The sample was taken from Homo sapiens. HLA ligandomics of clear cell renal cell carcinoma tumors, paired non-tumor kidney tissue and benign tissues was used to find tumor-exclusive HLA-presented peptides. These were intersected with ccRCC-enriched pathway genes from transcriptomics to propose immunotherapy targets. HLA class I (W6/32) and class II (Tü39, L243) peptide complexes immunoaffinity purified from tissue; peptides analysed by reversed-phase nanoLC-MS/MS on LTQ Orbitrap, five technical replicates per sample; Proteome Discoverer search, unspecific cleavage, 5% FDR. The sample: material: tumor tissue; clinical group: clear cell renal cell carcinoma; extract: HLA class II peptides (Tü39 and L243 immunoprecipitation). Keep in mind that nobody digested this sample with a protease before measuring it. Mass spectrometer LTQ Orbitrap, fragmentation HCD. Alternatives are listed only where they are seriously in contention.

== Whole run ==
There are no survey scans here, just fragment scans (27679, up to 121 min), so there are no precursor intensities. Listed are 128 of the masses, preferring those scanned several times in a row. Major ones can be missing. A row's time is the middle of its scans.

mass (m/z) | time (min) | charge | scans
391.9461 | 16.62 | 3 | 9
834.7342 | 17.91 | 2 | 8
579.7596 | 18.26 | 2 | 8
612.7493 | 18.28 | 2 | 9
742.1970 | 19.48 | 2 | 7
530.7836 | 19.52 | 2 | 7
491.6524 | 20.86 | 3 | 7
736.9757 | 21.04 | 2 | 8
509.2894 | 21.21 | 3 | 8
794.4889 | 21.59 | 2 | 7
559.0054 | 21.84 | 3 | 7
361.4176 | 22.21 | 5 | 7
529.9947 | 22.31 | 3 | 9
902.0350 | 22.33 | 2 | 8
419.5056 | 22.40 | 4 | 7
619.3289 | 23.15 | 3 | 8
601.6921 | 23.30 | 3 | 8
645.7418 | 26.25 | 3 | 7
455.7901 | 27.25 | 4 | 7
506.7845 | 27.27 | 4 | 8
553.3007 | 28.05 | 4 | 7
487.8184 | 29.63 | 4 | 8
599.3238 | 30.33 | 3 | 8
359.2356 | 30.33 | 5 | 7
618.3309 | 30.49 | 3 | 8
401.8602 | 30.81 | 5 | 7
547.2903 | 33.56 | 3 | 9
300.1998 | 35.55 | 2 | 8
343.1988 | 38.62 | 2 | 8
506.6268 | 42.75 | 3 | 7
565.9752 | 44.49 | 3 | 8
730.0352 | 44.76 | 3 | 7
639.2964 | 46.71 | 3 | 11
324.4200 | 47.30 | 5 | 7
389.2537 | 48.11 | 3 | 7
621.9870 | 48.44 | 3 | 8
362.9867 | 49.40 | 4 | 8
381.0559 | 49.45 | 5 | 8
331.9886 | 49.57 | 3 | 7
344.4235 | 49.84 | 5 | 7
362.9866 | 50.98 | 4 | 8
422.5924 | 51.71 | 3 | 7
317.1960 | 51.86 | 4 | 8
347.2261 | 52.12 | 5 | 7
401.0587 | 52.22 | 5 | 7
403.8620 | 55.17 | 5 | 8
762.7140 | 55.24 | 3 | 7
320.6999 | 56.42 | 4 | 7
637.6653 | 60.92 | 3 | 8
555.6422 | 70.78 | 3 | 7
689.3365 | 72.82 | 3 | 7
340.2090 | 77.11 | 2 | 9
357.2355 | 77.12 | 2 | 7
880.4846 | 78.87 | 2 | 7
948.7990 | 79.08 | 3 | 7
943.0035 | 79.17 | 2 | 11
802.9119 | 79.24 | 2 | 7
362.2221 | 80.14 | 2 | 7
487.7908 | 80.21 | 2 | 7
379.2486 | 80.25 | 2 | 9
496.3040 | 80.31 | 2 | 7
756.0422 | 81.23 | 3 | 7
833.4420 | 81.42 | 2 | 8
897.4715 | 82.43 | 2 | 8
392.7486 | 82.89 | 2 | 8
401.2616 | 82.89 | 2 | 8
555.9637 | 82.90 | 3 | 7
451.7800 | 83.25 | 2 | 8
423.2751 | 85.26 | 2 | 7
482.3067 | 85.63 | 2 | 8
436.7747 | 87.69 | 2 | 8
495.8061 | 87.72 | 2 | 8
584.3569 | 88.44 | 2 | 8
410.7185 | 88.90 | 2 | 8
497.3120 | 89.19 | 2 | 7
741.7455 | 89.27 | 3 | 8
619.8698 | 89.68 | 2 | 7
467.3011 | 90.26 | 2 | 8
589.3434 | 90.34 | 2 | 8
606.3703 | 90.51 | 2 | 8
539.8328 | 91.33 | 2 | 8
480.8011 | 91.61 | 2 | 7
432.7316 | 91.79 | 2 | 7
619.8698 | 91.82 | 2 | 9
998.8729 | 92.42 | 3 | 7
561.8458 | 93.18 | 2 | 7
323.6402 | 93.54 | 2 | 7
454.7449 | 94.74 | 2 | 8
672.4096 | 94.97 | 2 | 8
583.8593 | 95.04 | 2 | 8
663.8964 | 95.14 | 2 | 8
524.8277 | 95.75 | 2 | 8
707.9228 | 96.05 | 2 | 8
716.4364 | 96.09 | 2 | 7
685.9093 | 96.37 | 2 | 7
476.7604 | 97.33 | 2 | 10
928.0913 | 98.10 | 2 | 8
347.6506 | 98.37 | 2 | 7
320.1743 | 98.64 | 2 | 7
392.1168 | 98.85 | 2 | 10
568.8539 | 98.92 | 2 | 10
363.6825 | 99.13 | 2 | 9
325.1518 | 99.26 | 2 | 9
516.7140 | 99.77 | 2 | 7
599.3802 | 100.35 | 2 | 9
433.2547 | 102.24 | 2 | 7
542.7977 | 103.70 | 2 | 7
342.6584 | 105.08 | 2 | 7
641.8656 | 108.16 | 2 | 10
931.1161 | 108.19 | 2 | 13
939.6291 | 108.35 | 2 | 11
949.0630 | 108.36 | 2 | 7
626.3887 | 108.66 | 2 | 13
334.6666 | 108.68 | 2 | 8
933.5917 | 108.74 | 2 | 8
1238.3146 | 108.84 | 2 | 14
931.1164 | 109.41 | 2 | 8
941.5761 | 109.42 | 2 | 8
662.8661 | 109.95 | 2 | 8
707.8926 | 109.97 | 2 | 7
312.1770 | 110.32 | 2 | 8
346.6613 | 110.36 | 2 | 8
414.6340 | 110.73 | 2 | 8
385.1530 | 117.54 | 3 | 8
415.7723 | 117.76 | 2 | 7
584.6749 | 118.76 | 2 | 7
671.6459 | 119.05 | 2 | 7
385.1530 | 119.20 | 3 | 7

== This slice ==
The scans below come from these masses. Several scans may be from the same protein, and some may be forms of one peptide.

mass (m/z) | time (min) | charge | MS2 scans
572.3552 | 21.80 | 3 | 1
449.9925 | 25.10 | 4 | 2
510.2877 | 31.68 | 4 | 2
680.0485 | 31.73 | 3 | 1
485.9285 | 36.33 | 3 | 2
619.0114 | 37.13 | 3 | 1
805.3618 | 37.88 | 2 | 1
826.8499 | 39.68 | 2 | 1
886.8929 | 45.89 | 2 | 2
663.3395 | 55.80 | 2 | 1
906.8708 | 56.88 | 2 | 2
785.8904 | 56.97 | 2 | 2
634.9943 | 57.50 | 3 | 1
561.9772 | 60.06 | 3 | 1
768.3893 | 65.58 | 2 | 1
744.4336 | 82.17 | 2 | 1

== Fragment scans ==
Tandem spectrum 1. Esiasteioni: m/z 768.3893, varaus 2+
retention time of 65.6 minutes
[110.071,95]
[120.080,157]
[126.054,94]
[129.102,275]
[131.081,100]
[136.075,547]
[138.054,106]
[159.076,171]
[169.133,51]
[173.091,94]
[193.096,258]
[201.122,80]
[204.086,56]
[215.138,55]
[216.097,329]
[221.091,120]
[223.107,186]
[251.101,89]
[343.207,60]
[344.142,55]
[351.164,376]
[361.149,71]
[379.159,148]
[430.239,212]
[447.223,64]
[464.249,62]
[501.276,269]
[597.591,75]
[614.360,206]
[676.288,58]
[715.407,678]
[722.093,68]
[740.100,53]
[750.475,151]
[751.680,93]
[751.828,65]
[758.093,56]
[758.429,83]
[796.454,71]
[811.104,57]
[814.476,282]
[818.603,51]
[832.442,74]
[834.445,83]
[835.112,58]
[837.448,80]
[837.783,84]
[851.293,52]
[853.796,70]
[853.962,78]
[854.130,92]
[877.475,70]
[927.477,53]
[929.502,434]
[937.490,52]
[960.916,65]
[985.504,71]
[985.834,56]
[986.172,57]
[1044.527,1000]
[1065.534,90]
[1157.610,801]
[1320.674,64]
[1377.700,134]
Annotation: [(343.207, "y3 +ARP"), (430.239, "y4 +S"), (501.276, "y5 +A"), (614.360, "y6 +L"), (715.407, "y7 +T"), (814.476, "y8 +V"), (929.502, "y9 +D"), (1044.527, "y10 +D"), (1157.610, "y11 +L"), (1320.674, "y12 +Y"), (1377.700, "y13 +G"), (159.076, "b2 +SA"), (216.097, "b3 +G"), (379.159, "b4 +Y"), (361.149, "b4-H2O"), (131.081, "a2"), (351.164, "a4"), (193.096, "GY-CO internal"), (201.122, "VT internal"), (215.138, "TL internal"), (221.091, "GY internal"), (344.142, "LDD internal"), (136.075, "imm Y")]
Candidate: SAGYLDDVTLASARP
Assignment confidence: very high

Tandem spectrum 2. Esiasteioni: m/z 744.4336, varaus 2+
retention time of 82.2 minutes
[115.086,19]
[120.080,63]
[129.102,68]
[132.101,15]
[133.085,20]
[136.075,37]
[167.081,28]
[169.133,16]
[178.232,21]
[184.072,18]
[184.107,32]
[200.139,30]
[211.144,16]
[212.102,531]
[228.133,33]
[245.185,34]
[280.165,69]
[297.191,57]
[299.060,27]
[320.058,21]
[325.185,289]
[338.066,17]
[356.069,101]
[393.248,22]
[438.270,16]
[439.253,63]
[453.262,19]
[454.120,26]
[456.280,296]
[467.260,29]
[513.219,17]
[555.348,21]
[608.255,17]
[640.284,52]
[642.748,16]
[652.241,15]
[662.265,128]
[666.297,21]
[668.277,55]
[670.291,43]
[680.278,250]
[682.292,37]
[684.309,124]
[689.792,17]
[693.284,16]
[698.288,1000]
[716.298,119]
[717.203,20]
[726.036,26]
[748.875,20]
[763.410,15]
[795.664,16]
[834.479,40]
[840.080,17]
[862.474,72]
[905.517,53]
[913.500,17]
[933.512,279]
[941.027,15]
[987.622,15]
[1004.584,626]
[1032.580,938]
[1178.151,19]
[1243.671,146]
Annotation: [(132.101, "y1 +L"), (245.185, "y2 +I"), (456.280, "y4 +PN"), (555.348, "y5 +V"), (763.410, "b7"), (862.474, "b8 +V"), (933.512, "b9 +A"), (467.260, "b9^2"), (1032.580, "b10 +V"), (1243.671, "b12 +PN"), (438.270, "y4-H2O"), (439.253, "y4-NH3"), (834.479, "a8"), (905.517, "a9"), (1004.584, "a10"), (325.185, "PNI internal"), (120.080, "imm F")]
Candidate: LSTRFGTVAVPNIL
Assignment confidence: high

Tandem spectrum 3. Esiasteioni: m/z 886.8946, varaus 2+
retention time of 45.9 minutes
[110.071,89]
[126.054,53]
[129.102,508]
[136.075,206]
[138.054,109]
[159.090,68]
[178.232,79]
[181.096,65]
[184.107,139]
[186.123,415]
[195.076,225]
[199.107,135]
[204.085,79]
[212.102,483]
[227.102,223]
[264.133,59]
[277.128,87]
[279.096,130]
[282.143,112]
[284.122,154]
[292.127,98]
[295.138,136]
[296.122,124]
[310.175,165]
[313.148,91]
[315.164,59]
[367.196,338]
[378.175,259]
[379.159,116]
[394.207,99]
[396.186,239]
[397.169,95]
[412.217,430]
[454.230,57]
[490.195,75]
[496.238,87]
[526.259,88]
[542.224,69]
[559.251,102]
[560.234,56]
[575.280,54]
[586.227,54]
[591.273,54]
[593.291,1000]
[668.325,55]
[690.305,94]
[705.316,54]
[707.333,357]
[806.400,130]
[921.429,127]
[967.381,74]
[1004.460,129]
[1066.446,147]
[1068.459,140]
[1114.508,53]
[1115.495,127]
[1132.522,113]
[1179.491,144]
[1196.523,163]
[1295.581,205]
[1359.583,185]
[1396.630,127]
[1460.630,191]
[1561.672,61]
Annotation: [(310.175, "y2 +KY"), (367.196, "y3 +G"), (496.238, "y4 +E"), (593.291, "y5 +P"), (707.333, "y6 +N"), (806.400, "y7 +V"), (921.429, "y8 +D"), (1068.459, "y9 +M[Oxidation]"), (1196.523, "y10 +Q"), (1359.583, "y11 +Y"), (1460.630, "y12 +T"), (1561.672, "y13 +T"), (212.102, "b2 +NP"), (313.148, "b3 +T"), (705.316, "b6 +TYQ"), (967.381, "b8 +M[Oxidation]D"), (1066.446, "b9 +V"), (575.280, "y5-H2O"), (690.305, "y6-NH3"), (1004.460, "y9-CH4SO"), (1132.522, "y10-CH4SO"), (1179.491, "y10-NH3"), (1295.581, "y11-CH4SO"), (1396.630, "y12-CH4SO"), (195.076, "b2-NH3"), (295.138, "b3-H2O"), (296.122, "b3-NH3"), (396.186, "b4-H2O"), (397.169, "b4-NH3"), (559.251, "b5-H2O"), (560.234, "b5-NH3"), (184.107, "a2"), (181.096, "PT-H2O internal"), (186.123, "GK internal"), (199.107, "PT internal"), (227.102, "PE internal"), (264.133, "YQ-CO internal"), (284.122, "PEG internal"), (292.127, "YQ internal"), (315.164, "EGK internal"), (412.217, "PEGK internal"), (490.195, "QM[Oxidation]DV internal"), (591.273, "PTTYQ internal"), (136.075, "imm Y")]
Candidate: NPTTYQM[Oxidation]DVNPEGKY
Assignment confidence: very high

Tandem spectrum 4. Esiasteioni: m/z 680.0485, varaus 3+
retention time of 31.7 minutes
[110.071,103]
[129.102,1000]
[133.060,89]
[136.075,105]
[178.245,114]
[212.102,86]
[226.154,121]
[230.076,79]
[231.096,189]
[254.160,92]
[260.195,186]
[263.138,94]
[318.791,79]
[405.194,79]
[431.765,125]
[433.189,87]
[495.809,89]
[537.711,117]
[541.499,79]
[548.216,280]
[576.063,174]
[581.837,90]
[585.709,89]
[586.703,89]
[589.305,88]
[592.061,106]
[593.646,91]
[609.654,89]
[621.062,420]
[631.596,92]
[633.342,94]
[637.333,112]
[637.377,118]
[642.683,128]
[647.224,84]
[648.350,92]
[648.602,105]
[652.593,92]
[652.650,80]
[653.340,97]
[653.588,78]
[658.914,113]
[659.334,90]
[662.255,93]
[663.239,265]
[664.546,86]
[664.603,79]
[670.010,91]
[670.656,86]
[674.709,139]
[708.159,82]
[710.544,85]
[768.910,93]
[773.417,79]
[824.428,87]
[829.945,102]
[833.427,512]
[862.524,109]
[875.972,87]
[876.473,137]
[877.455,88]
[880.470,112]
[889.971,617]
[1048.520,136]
Annotation: [(260.195, "y2 +KL"), (876.473, "y8"), (1048.520, "y10 +GD"), (254.160, "b2 +PR"), (637.377, "b6"), (862.524, "b8 +PK"), (431.765, "b8^2"), (495.809, "b9^2 +K"), (581.837, "b11^2 +GD"), (768.910, "b15^2"), (833.427, "b16^2 +E"), (889.971, "b17^2 +L"), (824.428, "b16-H2O^2")]
Candidate: PRKPSAPKKGDSSAEELKL
Assignment confidence: high

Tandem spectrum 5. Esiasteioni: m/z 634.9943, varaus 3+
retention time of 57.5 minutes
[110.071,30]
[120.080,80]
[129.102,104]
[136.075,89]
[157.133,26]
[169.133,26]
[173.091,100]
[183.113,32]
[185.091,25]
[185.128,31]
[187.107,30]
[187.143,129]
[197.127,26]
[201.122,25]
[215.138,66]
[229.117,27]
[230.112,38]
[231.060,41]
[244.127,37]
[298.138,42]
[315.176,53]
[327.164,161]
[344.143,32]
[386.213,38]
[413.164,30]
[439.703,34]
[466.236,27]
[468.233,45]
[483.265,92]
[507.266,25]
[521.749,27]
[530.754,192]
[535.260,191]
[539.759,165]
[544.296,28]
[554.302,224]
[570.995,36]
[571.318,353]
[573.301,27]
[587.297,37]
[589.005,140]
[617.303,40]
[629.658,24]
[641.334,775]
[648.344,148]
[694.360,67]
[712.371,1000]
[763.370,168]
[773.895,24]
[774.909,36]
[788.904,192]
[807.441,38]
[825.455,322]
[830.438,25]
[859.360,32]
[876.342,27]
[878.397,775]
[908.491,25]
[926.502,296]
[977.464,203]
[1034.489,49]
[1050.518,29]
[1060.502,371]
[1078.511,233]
Annotation: [(173.091, "y2 +PG"), (230.112, "y3 +G"), (327.164, "y4 +P"), (483.265, "y5 +R"), (554.302, "y6 +A"), (641.334, "y7 +S"), (712.371, "y8 +A"), (825.455, "y9 +L"), (926.502, "y10 +T"), (315.176, "b3 +RSA"), (535.260, "b5 +GY"), (648.344, "b6 +L"), (763.370, "b7 +D"), (878.397, "b8 +D"), (439.703, "b8^2"), (977.464, "b9 +V"), (1078.511, "b10 +T"), (539.759, "b10^2"), (788.904, "b15^2"), (466.236, "y5-NH3"), (694.360, "y8-H2O"), (807.441, "y9-H2O"), (908.491, "y10-H2O"), (1060.502, "b10-H2O"), (530.754, "b10-H2O^2"), (587.297, "b11-H2O^2"), (507.266, "a5"), (1050.518, "a10"), (157.133, "LA-CO internal"), (183.113, "VT-H2O internal"), (185.128, "LA internal"), (187.143, "TL-CO internal"), (197.127, "TL-H2O internal"), (201.122, "VT internal"), (215.138, "TL internal"), (229.117, "LD internal"), (231.060, "DD internal"), (344.143, "LDD internal"), (386.213, "ASAR internal"), (136.075, "imm Y")]
Candidate: RSAGYLDDVTLASARPGPG
Assignment confidence: very high

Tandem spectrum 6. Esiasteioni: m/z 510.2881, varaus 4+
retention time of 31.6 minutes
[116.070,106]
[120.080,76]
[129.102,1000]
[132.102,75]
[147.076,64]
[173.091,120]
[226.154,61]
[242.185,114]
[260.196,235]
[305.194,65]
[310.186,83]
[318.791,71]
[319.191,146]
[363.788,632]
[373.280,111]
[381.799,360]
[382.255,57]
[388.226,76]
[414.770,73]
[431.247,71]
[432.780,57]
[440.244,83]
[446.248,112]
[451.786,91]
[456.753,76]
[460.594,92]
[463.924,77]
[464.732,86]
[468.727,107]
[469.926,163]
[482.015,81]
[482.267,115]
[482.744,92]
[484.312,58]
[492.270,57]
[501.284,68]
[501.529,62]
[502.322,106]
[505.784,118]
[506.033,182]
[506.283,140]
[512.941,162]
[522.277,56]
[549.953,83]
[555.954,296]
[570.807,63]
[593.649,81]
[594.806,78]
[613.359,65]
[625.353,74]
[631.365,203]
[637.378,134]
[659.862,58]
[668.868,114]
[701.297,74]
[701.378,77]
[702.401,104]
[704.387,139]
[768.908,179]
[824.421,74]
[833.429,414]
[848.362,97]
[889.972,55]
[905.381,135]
Same neutral mass as scan 4, in a different charge state and at about the same time. Recurring here: scan 4's b6, b15^2, b16^2, b17^2 and y2.
Annotation: [(132.102, "y1 +L"), (260.196, "y2 +K"), (373.280, "y3 +L"), (502.322, "y4 +E"), (631.365, "y5 +E"), (702.401, "y6 +A"), (701.378, "y13^2"), (382.255, "b3 +PRK"), (637.378, "b6 +PSA"), (319.191, "b6^2"), (388.226, "b11^3"), (625.353, "b12^2 +S"), (668.868, "b13^2 +S"), (446.248, "b13^3"), (704.387, "b14^2 +A"), (469.926, "b14^3"), (768.908, "b15^2 +E"), (512.941, "b15^3"), (833.429, "b16^2 +E"), (555.954, "b16^3"), (889.972, "b17^2 +L"), (593.649, "b17^3"), (242.185, "y2-H2O"), (484.312, "y4-H2O"), (613.359, "y5-H2O"), (310.186, "b6-H2O^2"), (659.862, "b13-H2O^2"), (824.421, "b16-H2O^2"), (505.784, "parent-H2O^4"), (506.033, "parent-NH3^4"), (226.154, "KP internal"), (506.283, "parent-NH3^4 iso1")]
Candidate: PRKPSAPKKGDSSAEELKL
Assignment confidence: very high

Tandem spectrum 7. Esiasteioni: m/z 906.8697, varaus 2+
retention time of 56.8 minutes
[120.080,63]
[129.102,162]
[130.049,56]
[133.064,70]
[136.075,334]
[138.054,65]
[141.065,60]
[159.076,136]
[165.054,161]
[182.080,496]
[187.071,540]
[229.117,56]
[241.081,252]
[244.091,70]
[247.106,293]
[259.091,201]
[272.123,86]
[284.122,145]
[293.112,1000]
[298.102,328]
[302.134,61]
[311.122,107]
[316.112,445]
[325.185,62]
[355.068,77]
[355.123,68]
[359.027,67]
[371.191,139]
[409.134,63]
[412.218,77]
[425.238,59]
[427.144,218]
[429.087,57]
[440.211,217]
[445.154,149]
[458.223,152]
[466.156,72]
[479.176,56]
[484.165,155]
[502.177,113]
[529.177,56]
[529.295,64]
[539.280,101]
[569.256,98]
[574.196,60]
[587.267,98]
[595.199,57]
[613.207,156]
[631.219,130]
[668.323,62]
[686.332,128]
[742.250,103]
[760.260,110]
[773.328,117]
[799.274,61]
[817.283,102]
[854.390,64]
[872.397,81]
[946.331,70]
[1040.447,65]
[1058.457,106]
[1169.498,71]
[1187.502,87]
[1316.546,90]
Annotation: [(182.080, "y1 +Y"), (311.122, "y2 +E"), (371.191, "b4"), (458.223, "b5 +S"), (686.332, "b7 +VE"), (872.397, "b9 +GE"), (1058.457, "b11 +GE"), (1187.502, "b12 +E"), (1316.546, "b13 +E"), (293.112, "y2-H2O"), (479.176, "y4-H2O"), (440.211, "b5-H2O"), (539.280, "b6-H2O"), (668.323, "b7-H2O"), (854.390, "b9-H2O"), (1040.447, "b11-H2O"), (1169.498, "b12-H2O"), (129.102, "a2"), (244.091, "GEG internal"), (272.123, "GVD internal"), (284.122, "VDS-H2O internal"), (298.102, "EGE-H2O internal"), (302.134, "VDS internal"), (316.112, "EGE internal"), (445.154, "EGEE internal"), (136.075, "imm Y")]
Candidate: VGVDSVEGEGEEEGEEY
Assignment confidence: very high

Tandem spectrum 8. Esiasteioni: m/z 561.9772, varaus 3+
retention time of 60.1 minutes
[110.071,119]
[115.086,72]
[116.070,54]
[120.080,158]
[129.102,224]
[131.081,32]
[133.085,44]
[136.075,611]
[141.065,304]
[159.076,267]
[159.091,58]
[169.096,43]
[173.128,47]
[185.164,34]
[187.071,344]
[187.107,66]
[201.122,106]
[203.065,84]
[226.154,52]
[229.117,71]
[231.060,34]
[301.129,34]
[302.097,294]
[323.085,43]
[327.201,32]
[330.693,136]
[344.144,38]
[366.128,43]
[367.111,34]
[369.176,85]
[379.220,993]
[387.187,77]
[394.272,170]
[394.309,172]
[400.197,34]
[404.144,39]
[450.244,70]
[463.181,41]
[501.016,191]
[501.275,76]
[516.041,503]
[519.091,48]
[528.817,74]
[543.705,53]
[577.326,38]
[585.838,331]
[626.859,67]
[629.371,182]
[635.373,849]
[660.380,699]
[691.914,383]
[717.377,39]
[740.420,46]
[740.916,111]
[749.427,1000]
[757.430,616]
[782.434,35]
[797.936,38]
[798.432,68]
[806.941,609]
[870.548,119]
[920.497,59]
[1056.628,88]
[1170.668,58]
Annotation: [(187.107, "y2 +PA"), (501.275, "y5 +RTG"), (629.371, "y6 +K"), (870.548, "y8 +LK"), (1056.628, "y9 +W"), (528.817, "y9^2"), (1170.668, "y10 +N"), (585.838, "y10^2"), (635.373, "y11^2 +V"), (691.914, "y12^2 +I"), (749.427, "y13^2 +D"), (806.941, "y14^2 +D"), (187.071, "b2 +AD"), (302.097, "b3 +D"), (797.936, "b14^2"), (169.096, "y2-H2O"), (577.326, "y10-NH3^2"), (626.859, "y11-NH3^2"), (740.916, "y13-NH3^2"), (798.432, "y14-NH3^2"), (159.076, "a2"), (201.122, "DI-CO internal"), (203.065, "DD-CO internal"), (229.117, "DI internal"), (231.060, "DD internal"), (301.129, "NW internal"), (327.201, "IVN internal"), (344.144, "DDI internal"), (400.197, "VNW internal"), (159.091, "imm W")]
Candidate: ADDIVNWLKKRTGPA
Assignment confidence: very high

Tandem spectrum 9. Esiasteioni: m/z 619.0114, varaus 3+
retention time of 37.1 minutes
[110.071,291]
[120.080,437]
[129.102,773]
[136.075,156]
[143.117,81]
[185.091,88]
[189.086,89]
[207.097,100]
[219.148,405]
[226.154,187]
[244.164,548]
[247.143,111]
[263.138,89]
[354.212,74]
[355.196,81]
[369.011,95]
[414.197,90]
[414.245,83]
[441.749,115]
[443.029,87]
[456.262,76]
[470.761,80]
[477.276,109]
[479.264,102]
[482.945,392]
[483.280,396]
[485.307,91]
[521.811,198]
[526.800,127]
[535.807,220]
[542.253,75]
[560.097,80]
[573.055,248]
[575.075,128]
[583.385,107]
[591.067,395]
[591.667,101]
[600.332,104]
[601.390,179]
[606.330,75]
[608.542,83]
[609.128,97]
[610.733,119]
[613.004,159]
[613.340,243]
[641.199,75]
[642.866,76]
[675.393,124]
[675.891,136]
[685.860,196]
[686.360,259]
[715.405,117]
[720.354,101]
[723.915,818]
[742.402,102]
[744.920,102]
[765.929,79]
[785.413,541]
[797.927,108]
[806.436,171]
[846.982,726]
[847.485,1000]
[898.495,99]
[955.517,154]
Annotation: [(244.164, "y2 +PK"), (485.307, "y4 +IQ"), (600.332, "y5 +D"), (785.413, "y7 +GQ"), (898.495, "y8 +I"), (955.517, "y9 +G"), (414.245, "b3 +EKR"), (479.264, "b8^2"), (535.807, "b9^2 +I"), (685.860, "b12^2 +GQD"), (742.402, "b13^2 +I"), (806.436, "b14^2 +Q"), (129.102, "y1-H2O"), (226.154, "y2-H2O"), (354.212, "y3-H2O"), (355.196, "y3-NH3"), (441.749, "b7-H2O^2"), (526.800, "b9-H2O^2"), (613.004, "parent-H2O^3"), (613.340, "parent-NH3^3"), (414.197, "IGQD internal"), (120.080, "imm F"), (686.360, "b12^2 iso1")]
Candidate: EKRPKNFGIGQDIQPK
Assignment confidence: very high

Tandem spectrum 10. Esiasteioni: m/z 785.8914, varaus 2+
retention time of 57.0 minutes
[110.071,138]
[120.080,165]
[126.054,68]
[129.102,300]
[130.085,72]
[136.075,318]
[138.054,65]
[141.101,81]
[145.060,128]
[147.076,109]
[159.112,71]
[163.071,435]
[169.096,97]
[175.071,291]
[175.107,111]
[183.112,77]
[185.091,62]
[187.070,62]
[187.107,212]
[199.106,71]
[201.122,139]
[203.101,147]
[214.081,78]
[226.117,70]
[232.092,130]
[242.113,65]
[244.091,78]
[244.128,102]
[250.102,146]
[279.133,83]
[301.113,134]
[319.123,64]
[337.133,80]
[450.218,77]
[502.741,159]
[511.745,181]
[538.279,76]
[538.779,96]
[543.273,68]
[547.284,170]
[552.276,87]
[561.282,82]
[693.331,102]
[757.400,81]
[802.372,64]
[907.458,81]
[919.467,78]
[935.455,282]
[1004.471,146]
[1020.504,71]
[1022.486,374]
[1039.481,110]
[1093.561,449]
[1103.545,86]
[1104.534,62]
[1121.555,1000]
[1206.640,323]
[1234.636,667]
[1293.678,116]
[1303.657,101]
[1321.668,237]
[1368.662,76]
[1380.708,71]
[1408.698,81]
Annotation: [(163.071, "y2 +SG"), (250.102, "y3 +S"), (337.133, "y4 +S"), (450.218, "y5 +L"), (1368.662, "y13"), (203.101, "b2 +TT"), (693.331, "b6"), (935.455, "b8 +IE"), (1022.486, "b9 +S"), (511.745, "b9^2"), (1121.555, "b10 +V"), (561.282, "b10^2"), (1234.636, "b11 +L"), (1321.668, "b12 +S"), (1408.698, "b13 +S"), (145.060, "y2-H2O"), (232.092, "y3-H2O"), (319.123, "y4-H2O"), (185.091, "b2-H2O"), (242.113, "b3-H2O"), (1004.471, "b9-H2O"), (502.741, "b9-H2O^2"), (1103.545, "b10-H2O"), (1104.534, "b10-NH3"), (552.276, "b10-H2O^2"), (1303.657, "b12-H2O"), (175.107, "a2"), (907.458, "a8"), (1093.561, "a10"), (1206.640, "a11"), (1293.678, "a12"), (1380.708, "a13"), (147.076, "SS-CO internal"), (159.112, "SV-CO internal"), (169.096, "SV-H2O internal"), (175.071, "SS internal"), (183.112, "LS-H2O internal"), (187.107, "SV internal"), (201.122, "LS internal"), (136.075, "imm Y")]
Candidate: TTGNYRIESVLSSSG
Assignment confidence: very high

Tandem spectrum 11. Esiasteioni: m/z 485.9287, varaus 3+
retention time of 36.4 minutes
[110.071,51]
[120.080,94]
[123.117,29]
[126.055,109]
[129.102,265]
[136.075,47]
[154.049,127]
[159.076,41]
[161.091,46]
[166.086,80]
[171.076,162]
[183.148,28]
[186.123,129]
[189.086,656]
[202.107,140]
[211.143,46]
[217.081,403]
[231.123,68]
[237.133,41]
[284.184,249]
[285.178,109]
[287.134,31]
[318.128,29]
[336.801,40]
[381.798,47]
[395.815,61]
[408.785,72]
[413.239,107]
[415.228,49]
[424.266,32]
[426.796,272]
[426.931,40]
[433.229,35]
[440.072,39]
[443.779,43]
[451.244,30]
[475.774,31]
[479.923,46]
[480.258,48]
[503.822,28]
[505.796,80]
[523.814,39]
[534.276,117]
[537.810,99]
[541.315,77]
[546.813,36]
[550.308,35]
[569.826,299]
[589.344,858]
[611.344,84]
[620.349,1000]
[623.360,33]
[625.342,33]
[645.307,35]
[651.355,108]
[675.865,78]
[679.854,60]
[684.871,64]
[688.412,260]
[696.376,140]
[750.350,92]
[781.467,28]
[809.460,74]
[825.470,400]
Annotation: [(166.086, "y1 +F"), (589.344, "y5"), (688.412, "y6 +V"), (825.470, "y7 +H"), (413.239, "y7^2"), (505.796, "y9^2 +GK"), (541.315, "y10^2 +A"), (569.826, "y11^2 +G"), (620.349, "y12^2 +T"), (684.871, "y13^2 +E"), (217.081, "b2 +SE"), (318.128, "b3 +T"), (611.344, "y12-H2O^2"), (675.865, "y13-H2O^2"), (750.350, "b8-H2O"), (189.086, "a2"), (479.923, "parent-H2O^3"), (159.076, "TG internal"), (186.123, "GK internal"), (237.133, "HV internal"), (287.134, "TGAG internal"), (424.266, "VPRA internal"), (110.071, "imm H"), (120.080, "imm F"), (480.258, "parent-H2O^3 iso1")]
Candidate: SETGAGKHVPRAVF
Assignment confidence: very high

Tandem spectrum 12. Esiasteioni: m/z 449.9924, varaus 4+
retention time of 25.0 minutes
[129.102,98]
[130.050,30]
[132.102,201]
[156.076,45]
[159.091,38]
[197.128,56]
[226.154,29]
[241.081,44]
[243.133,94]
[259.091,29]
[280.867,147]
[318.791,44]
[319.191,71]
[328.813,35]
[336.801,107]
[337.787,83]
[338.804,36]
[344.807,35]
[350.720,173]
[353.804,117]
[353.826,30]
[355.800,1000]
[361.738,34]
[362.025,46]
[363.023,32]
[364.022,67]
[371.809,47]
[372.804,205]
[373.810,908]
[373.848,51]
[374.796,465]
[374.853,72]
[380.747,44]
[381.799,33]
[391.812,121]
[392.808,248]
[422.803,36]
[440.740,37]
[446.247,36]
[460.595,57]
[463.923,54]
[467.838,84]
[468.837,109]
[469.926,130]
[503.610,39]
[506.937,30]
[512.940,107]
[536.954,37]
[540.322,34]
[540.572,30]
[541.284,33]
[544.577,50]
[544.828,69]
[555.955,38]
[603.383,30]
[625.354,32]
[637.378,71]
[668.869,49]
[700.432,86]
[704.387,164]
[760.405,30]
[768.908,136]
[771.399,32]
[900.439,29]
Against scan 6, the neutral mass is about 241.18 Da lighter. The peaks in common include that scan's b13^2, b13^3, b14^2, b14^3, b15^2, b15^3, b16^3 and y1.
Annotation: [(132.102, "y1 +L"), (637.378, "b6"), (319.191, "b6^2"), (625.354, "b12^2"), (668.869, "b13^2 +S"), (446.247, "b13^3"), (704.387, "b14^2 +A"), (469.926, "b14^3"), (768.908, "b15^2 +E"), (512.940, "b15^3"), (555.955, "b16^3 +E"), (243.133, "y2-H2O")]
Candidate: PRKPSAPKKGDSSAEEL
Assignment confidence: high

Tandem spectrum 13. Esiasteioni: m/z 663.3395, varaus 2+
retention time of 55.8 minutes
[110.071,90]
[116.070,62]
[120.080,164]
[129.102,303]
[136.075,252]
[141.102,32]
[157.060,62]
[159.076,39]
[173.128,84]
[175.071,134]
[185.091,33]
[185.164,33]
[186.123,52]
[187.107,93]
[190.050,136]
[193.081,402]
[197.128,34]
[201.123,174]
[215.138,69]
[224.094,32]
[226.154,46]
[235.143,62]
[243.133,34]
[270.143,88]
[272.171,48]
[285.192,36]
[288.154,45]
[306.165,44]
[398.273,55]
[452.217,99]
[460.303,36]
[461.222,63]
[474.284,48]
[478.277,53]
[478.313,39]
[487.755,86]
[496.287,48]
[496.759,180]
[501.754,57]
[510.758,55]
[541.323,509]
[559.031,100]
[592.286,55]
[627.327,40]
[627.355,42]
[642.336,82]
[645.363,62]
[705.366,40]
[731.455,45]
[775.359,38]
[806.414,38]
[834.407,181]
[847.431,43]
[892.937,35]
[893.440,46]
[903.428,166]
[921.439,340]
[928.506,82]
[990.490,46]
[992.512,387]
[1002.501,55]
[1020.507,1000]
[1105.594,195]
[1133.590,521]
Annotation: [(193.081, "y2 +SS"), (306.165, "y3 +L"), (159.076, "b2 +TG"), (592.286, "b5 +NYR"), (705.366, "b6 +I"), (834.407, "b7 +E"), (921.439, "b8 +S"), (461.222, "b8^2"), (1020.507, "b9 +V"), (510.758, "b9^2"), (1133.590, "b10 +L"), (175.071, "y2-H2O"), (288.154, "y3-H2O"), (903.428, "b8-H2O"), (452.217, "b8-H2O^2"), (1002.501, "b9-H2O"), (501.754, "b9-H2O^2"), (806.414, "a7"), (893.440, "a8"), (992.512, "a9"), (1105.594, "a10"), (173.128, "LS-CO internal"), (187.107, "SV internal"), (201.123, "LS internal"), (215.138, "IE-CO internal"), (243.133, "IE internal"), (136.075, "imm Y")]
Candidate: TGNYRIESVLSS
Assignment confidence: very high

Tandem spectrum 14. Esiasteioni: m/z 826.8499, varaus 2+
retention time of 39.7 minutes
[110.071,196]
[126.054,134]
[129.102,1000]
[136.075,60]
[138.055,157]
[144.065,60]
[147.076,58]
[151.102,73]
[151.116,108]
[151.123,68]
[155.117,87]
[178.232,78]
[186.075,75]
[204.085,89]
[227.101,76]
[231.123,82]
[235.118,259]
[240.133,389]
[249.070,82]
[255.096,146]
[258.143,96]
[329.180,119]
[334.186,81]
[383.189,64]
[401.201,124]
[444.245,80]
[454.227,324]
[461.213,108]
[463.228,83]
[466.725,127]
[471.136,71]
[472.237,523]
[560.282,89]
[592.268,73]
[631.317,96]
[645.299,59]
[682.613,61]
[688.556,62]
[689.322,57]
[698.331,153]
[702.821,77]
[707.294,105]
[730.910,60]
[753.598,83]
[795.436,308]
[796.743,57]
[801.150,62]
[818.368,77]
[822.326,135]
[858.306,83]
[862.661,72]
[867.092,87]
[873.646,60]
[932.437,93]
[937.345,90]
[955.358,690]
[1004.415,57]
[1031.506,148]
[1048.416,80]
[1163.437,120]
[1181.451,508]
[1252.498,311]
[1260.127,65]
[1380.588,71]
Annotation: [(249.070, "y2 +DD"), (858.306, "y7"), (955.358, "y8 +P"), (1181.451, "y10 +PE"), (1252.498, "y11 +A"), (1380.588, "y12 +K"), (144.065, "b1 +[Acetyl]-T"), (401.201, "b3 +EK"), (472.237, "b4 +A"), (698.331, "b6 +PE"), (932.437, "b8 +PH"), (466.725, "b8^2"), (1031.506, "b9 +V"), (645.299, "b11^2 +EE"), (937.345, "y8-H2O"), (1163.437, "y10-H2O"), (255.096, "b2-H2O"), (383.189, "b3-H2O"), (454.227, "b4-H2O"), (444.245, "a4"), (227.101, "PE internal"), (235.118, "PH internal"), (240.133, "EK-H2O internal"), (258.143, "EK internal"), (329.180, "EKA internal"), (334.186, "PHV internal"), (461.213, "PEPH internal"), (463.228, "EPHV internal"), (560.282, "PEPHV internal"), (592.268, "PHVEE internal"), (689.322, "PEPHVE internal"), (707.294, "PHVEED internal"), (110.071, "imm H")]
Candidate: [Acetyl]-TEKAPEPHVEEDDD
Assignment confidence: very high

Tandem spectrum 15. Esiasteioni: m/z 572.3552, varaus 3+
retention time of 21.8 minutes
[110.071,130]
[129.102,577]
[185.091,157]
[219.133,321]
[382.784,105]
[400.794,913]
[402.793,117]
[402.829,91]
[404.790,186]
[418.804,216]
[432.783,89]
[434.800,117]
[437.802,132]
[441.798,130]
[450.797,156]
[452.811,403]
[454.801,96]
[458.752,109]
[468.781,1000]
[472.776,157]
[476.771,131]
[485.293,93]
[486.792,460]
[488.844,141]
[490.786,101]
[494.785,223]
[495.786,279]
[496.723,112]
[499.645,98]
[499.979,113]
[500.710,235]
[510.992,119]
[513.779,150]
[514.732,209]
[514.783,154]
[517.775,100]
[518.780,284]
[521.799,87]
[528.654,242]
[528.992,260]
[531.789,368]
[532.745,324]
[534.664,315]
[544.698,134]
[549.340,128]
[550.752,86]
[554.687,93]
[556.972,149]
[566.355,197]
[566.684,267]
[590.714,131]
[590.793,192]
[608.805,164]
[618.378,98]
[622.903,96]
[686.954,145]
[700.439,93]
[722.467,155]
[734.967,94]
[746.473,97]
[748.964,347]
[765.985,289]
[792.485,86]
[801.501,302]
Annotation: [(219.133, "y2 +SL"), (618.378, "y6"), (746.473, "y7 +K"), (622.903, "y11^2"), (686.954, "y12^2 +K"), (722.467, "y13^2 +A"), (765.985, "y14^2 +S"), (510.992, "y14^3"), (801.501, "y15^2 +A"), (185.091, "b2 +[Acetyl]-AA"), (485.293, "b9^2"), (549.340, "b10^2 +K"), (748.964, "b14^2"), (792.485, "b15^2 +S"), (566.355, "parent-H2O^3"), (566.684, "parent-H2O^3 iso1")]
Candidate: [Acetyl]-AASAKKKNKKGKTISL
Assignment confidence: very high

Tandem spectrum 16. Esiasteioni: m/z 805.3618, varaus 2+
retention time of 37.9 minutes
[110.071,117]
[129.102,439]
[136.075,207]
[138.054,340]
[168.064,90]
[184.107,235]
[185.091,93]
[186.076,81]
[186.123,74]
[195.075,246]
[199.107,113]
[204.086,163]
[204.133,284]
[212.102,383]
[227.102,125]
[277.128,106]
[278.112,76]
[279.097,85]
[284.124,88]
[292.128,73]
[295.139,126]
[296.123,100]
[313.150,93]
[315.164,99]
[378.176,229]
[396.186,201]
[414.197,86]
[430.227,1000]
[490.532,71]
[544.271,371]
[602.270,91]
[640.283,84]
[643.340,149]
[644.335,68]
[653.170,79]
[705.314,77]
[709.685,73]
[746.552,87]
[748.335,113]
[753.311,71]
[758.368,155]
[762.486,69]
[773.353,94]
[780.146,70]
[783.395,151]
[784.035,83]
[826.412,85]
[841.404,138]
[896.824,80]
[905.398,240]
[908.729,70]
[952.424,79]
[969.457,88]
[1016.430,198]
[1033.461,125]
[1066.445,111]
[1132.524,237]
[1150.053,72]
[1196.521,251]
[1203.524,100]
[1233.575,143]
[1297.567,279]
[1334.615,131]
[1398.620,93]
Relative to scan 3, the neutral mass is about 163.07 Da lighter. Shared peaks include that scan's b2, b3, b6 and b9. Moved by the same mass: that scan's y3 to 204.133 (y2 here), y5 to 430.227 (y4 here), y6 to 544.271 (y5 here), y7 to 643.340 (y6 here), y8 to 758.368 (y7 here).
Annotation: [(204.133, "y2 +GK"), (430.227, "y4 +PE"), (544.271, "y5 +N"), (643.340, "y6 +V"), (758.368, "y7 +D"), (905.398, "y8 +M[Oxidation]"), (1033.461, "y9 +Q"), (1196.521, "y10 +Y"), (1297.567, "y11 +T"), (1398.620, "y12 +T"), (748.335, "y13^2 +P"), (212.102, "b2 +NP"), (313.150, "b3 +T"), (414.197, "b4 +T"), (705.314, "b6 +YQ"), (1066.445, "b9 +M[Oxidation]DV"), (129.102, "y1-H2O"), (186.123, "y2-H2O"), (315.164, "y3-H2O"), (841.404, "y8-CH4SO"), (969.457, "y9-CH4SO"), (1016.430, "y9-NH3"), (1132.524, "y10-CH4SO"), (1233.575, "y11-CH4SO"), (640.283, "y11-H2O^2"), (1334.615, "y12-CH4SO"), (195.075, "b2-NH3"), (295.139, "b3-H2O"), (296.123, "b3-NH3"), (396.186, "b4-H2O"), (184.107, "a2"), (199.107, "PT internal"), (227.102, "PE internal"), (284.124, "PEG internal"), (292.128, "YQ internal"), (136.075, "imm Y")]
Candidate: NPTTYQM[Oxidation]DVNPEGK
Assignment confidence: very high

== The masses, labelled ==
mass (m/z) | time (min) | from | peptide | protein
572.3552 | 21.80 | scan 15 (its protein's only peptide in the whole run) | [Acetyl]-AASAKKKNKKGKTISL | EIF4B (rests on one peptide)
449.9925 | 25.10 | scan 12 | PRKPSAPKKGDSSAEEL | RPL13
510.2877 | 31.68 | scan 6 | PRKPSAPKKGDSSAEELKL | RPL13
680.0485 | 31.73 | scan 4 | PRKPSAPKKGDSSAEELKL | RPL13
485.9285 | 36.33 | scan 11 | SETGAGKHVPRAVF | TUBA1A (or a close relative)
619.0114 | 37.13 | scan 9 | EKRPKNFGIGQDIQPK | RPL7A
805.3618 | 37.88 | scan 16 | NPTTYQM[Oxidation]DVNPEGK | EGFR
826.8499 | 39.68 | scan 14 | [Acetyl]-TEKAPEPHVEEDDD | ARHGDIB
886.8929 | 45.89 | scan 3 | NPTTYQM[Oxidation]DVNPEGKY | EGFR
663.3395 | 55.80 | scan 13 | TGNYRIESVLSS | GM2A
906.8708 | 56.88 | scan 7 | VGVDSVEGEGEEEGEEY | TUBA1A (or a close relative)
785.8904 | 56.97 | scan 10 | TTGNYRIESVLSSSG | GM2A
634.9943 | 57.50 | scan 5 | RSAGYLDDVTLASARPGPG | LAMC1
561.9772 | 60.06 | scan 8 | ADDIVNWLKKRTGPA | P4HB
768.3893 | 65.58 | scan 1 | SAGYLDDVTLASARP | LAMC1
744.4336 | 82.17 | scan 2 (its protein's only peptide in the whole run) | LSTRFGTVAVPNIL | TXNDC15 (rests on one peptide)

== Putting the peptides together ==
- Scans 1 and 5: 2 peptides of Laminin subunit gamma-1 (LAMC1, P11047). These scans cover residues 663-681 of its 1609 residues.
- Scans 3 and 16: 2 peptides of Epidermal growth factor receptor (EGFR, P00533). These scans cover residues 271-285 of its 1210 residues.
- Scans 4, 6 and 12: 2 peptides of Large ribosomal subunit protein eL13 (RPL13, P26373). These scans cover residues 128-146 of its 211 residues.
- Scans 7 and 11: 2 peptides of Tubulin alpha-1A chain (TUBA1A, Q71U36). These scans cover residues 54-67 and 435-451 of its 451 residues. Each could also come from a close relative.
- Scans 10 and 13: 2 peptides of Ganglioside GM2 activator (GM2A, P17900). These scans cover residues 164-178 of its 193 residues.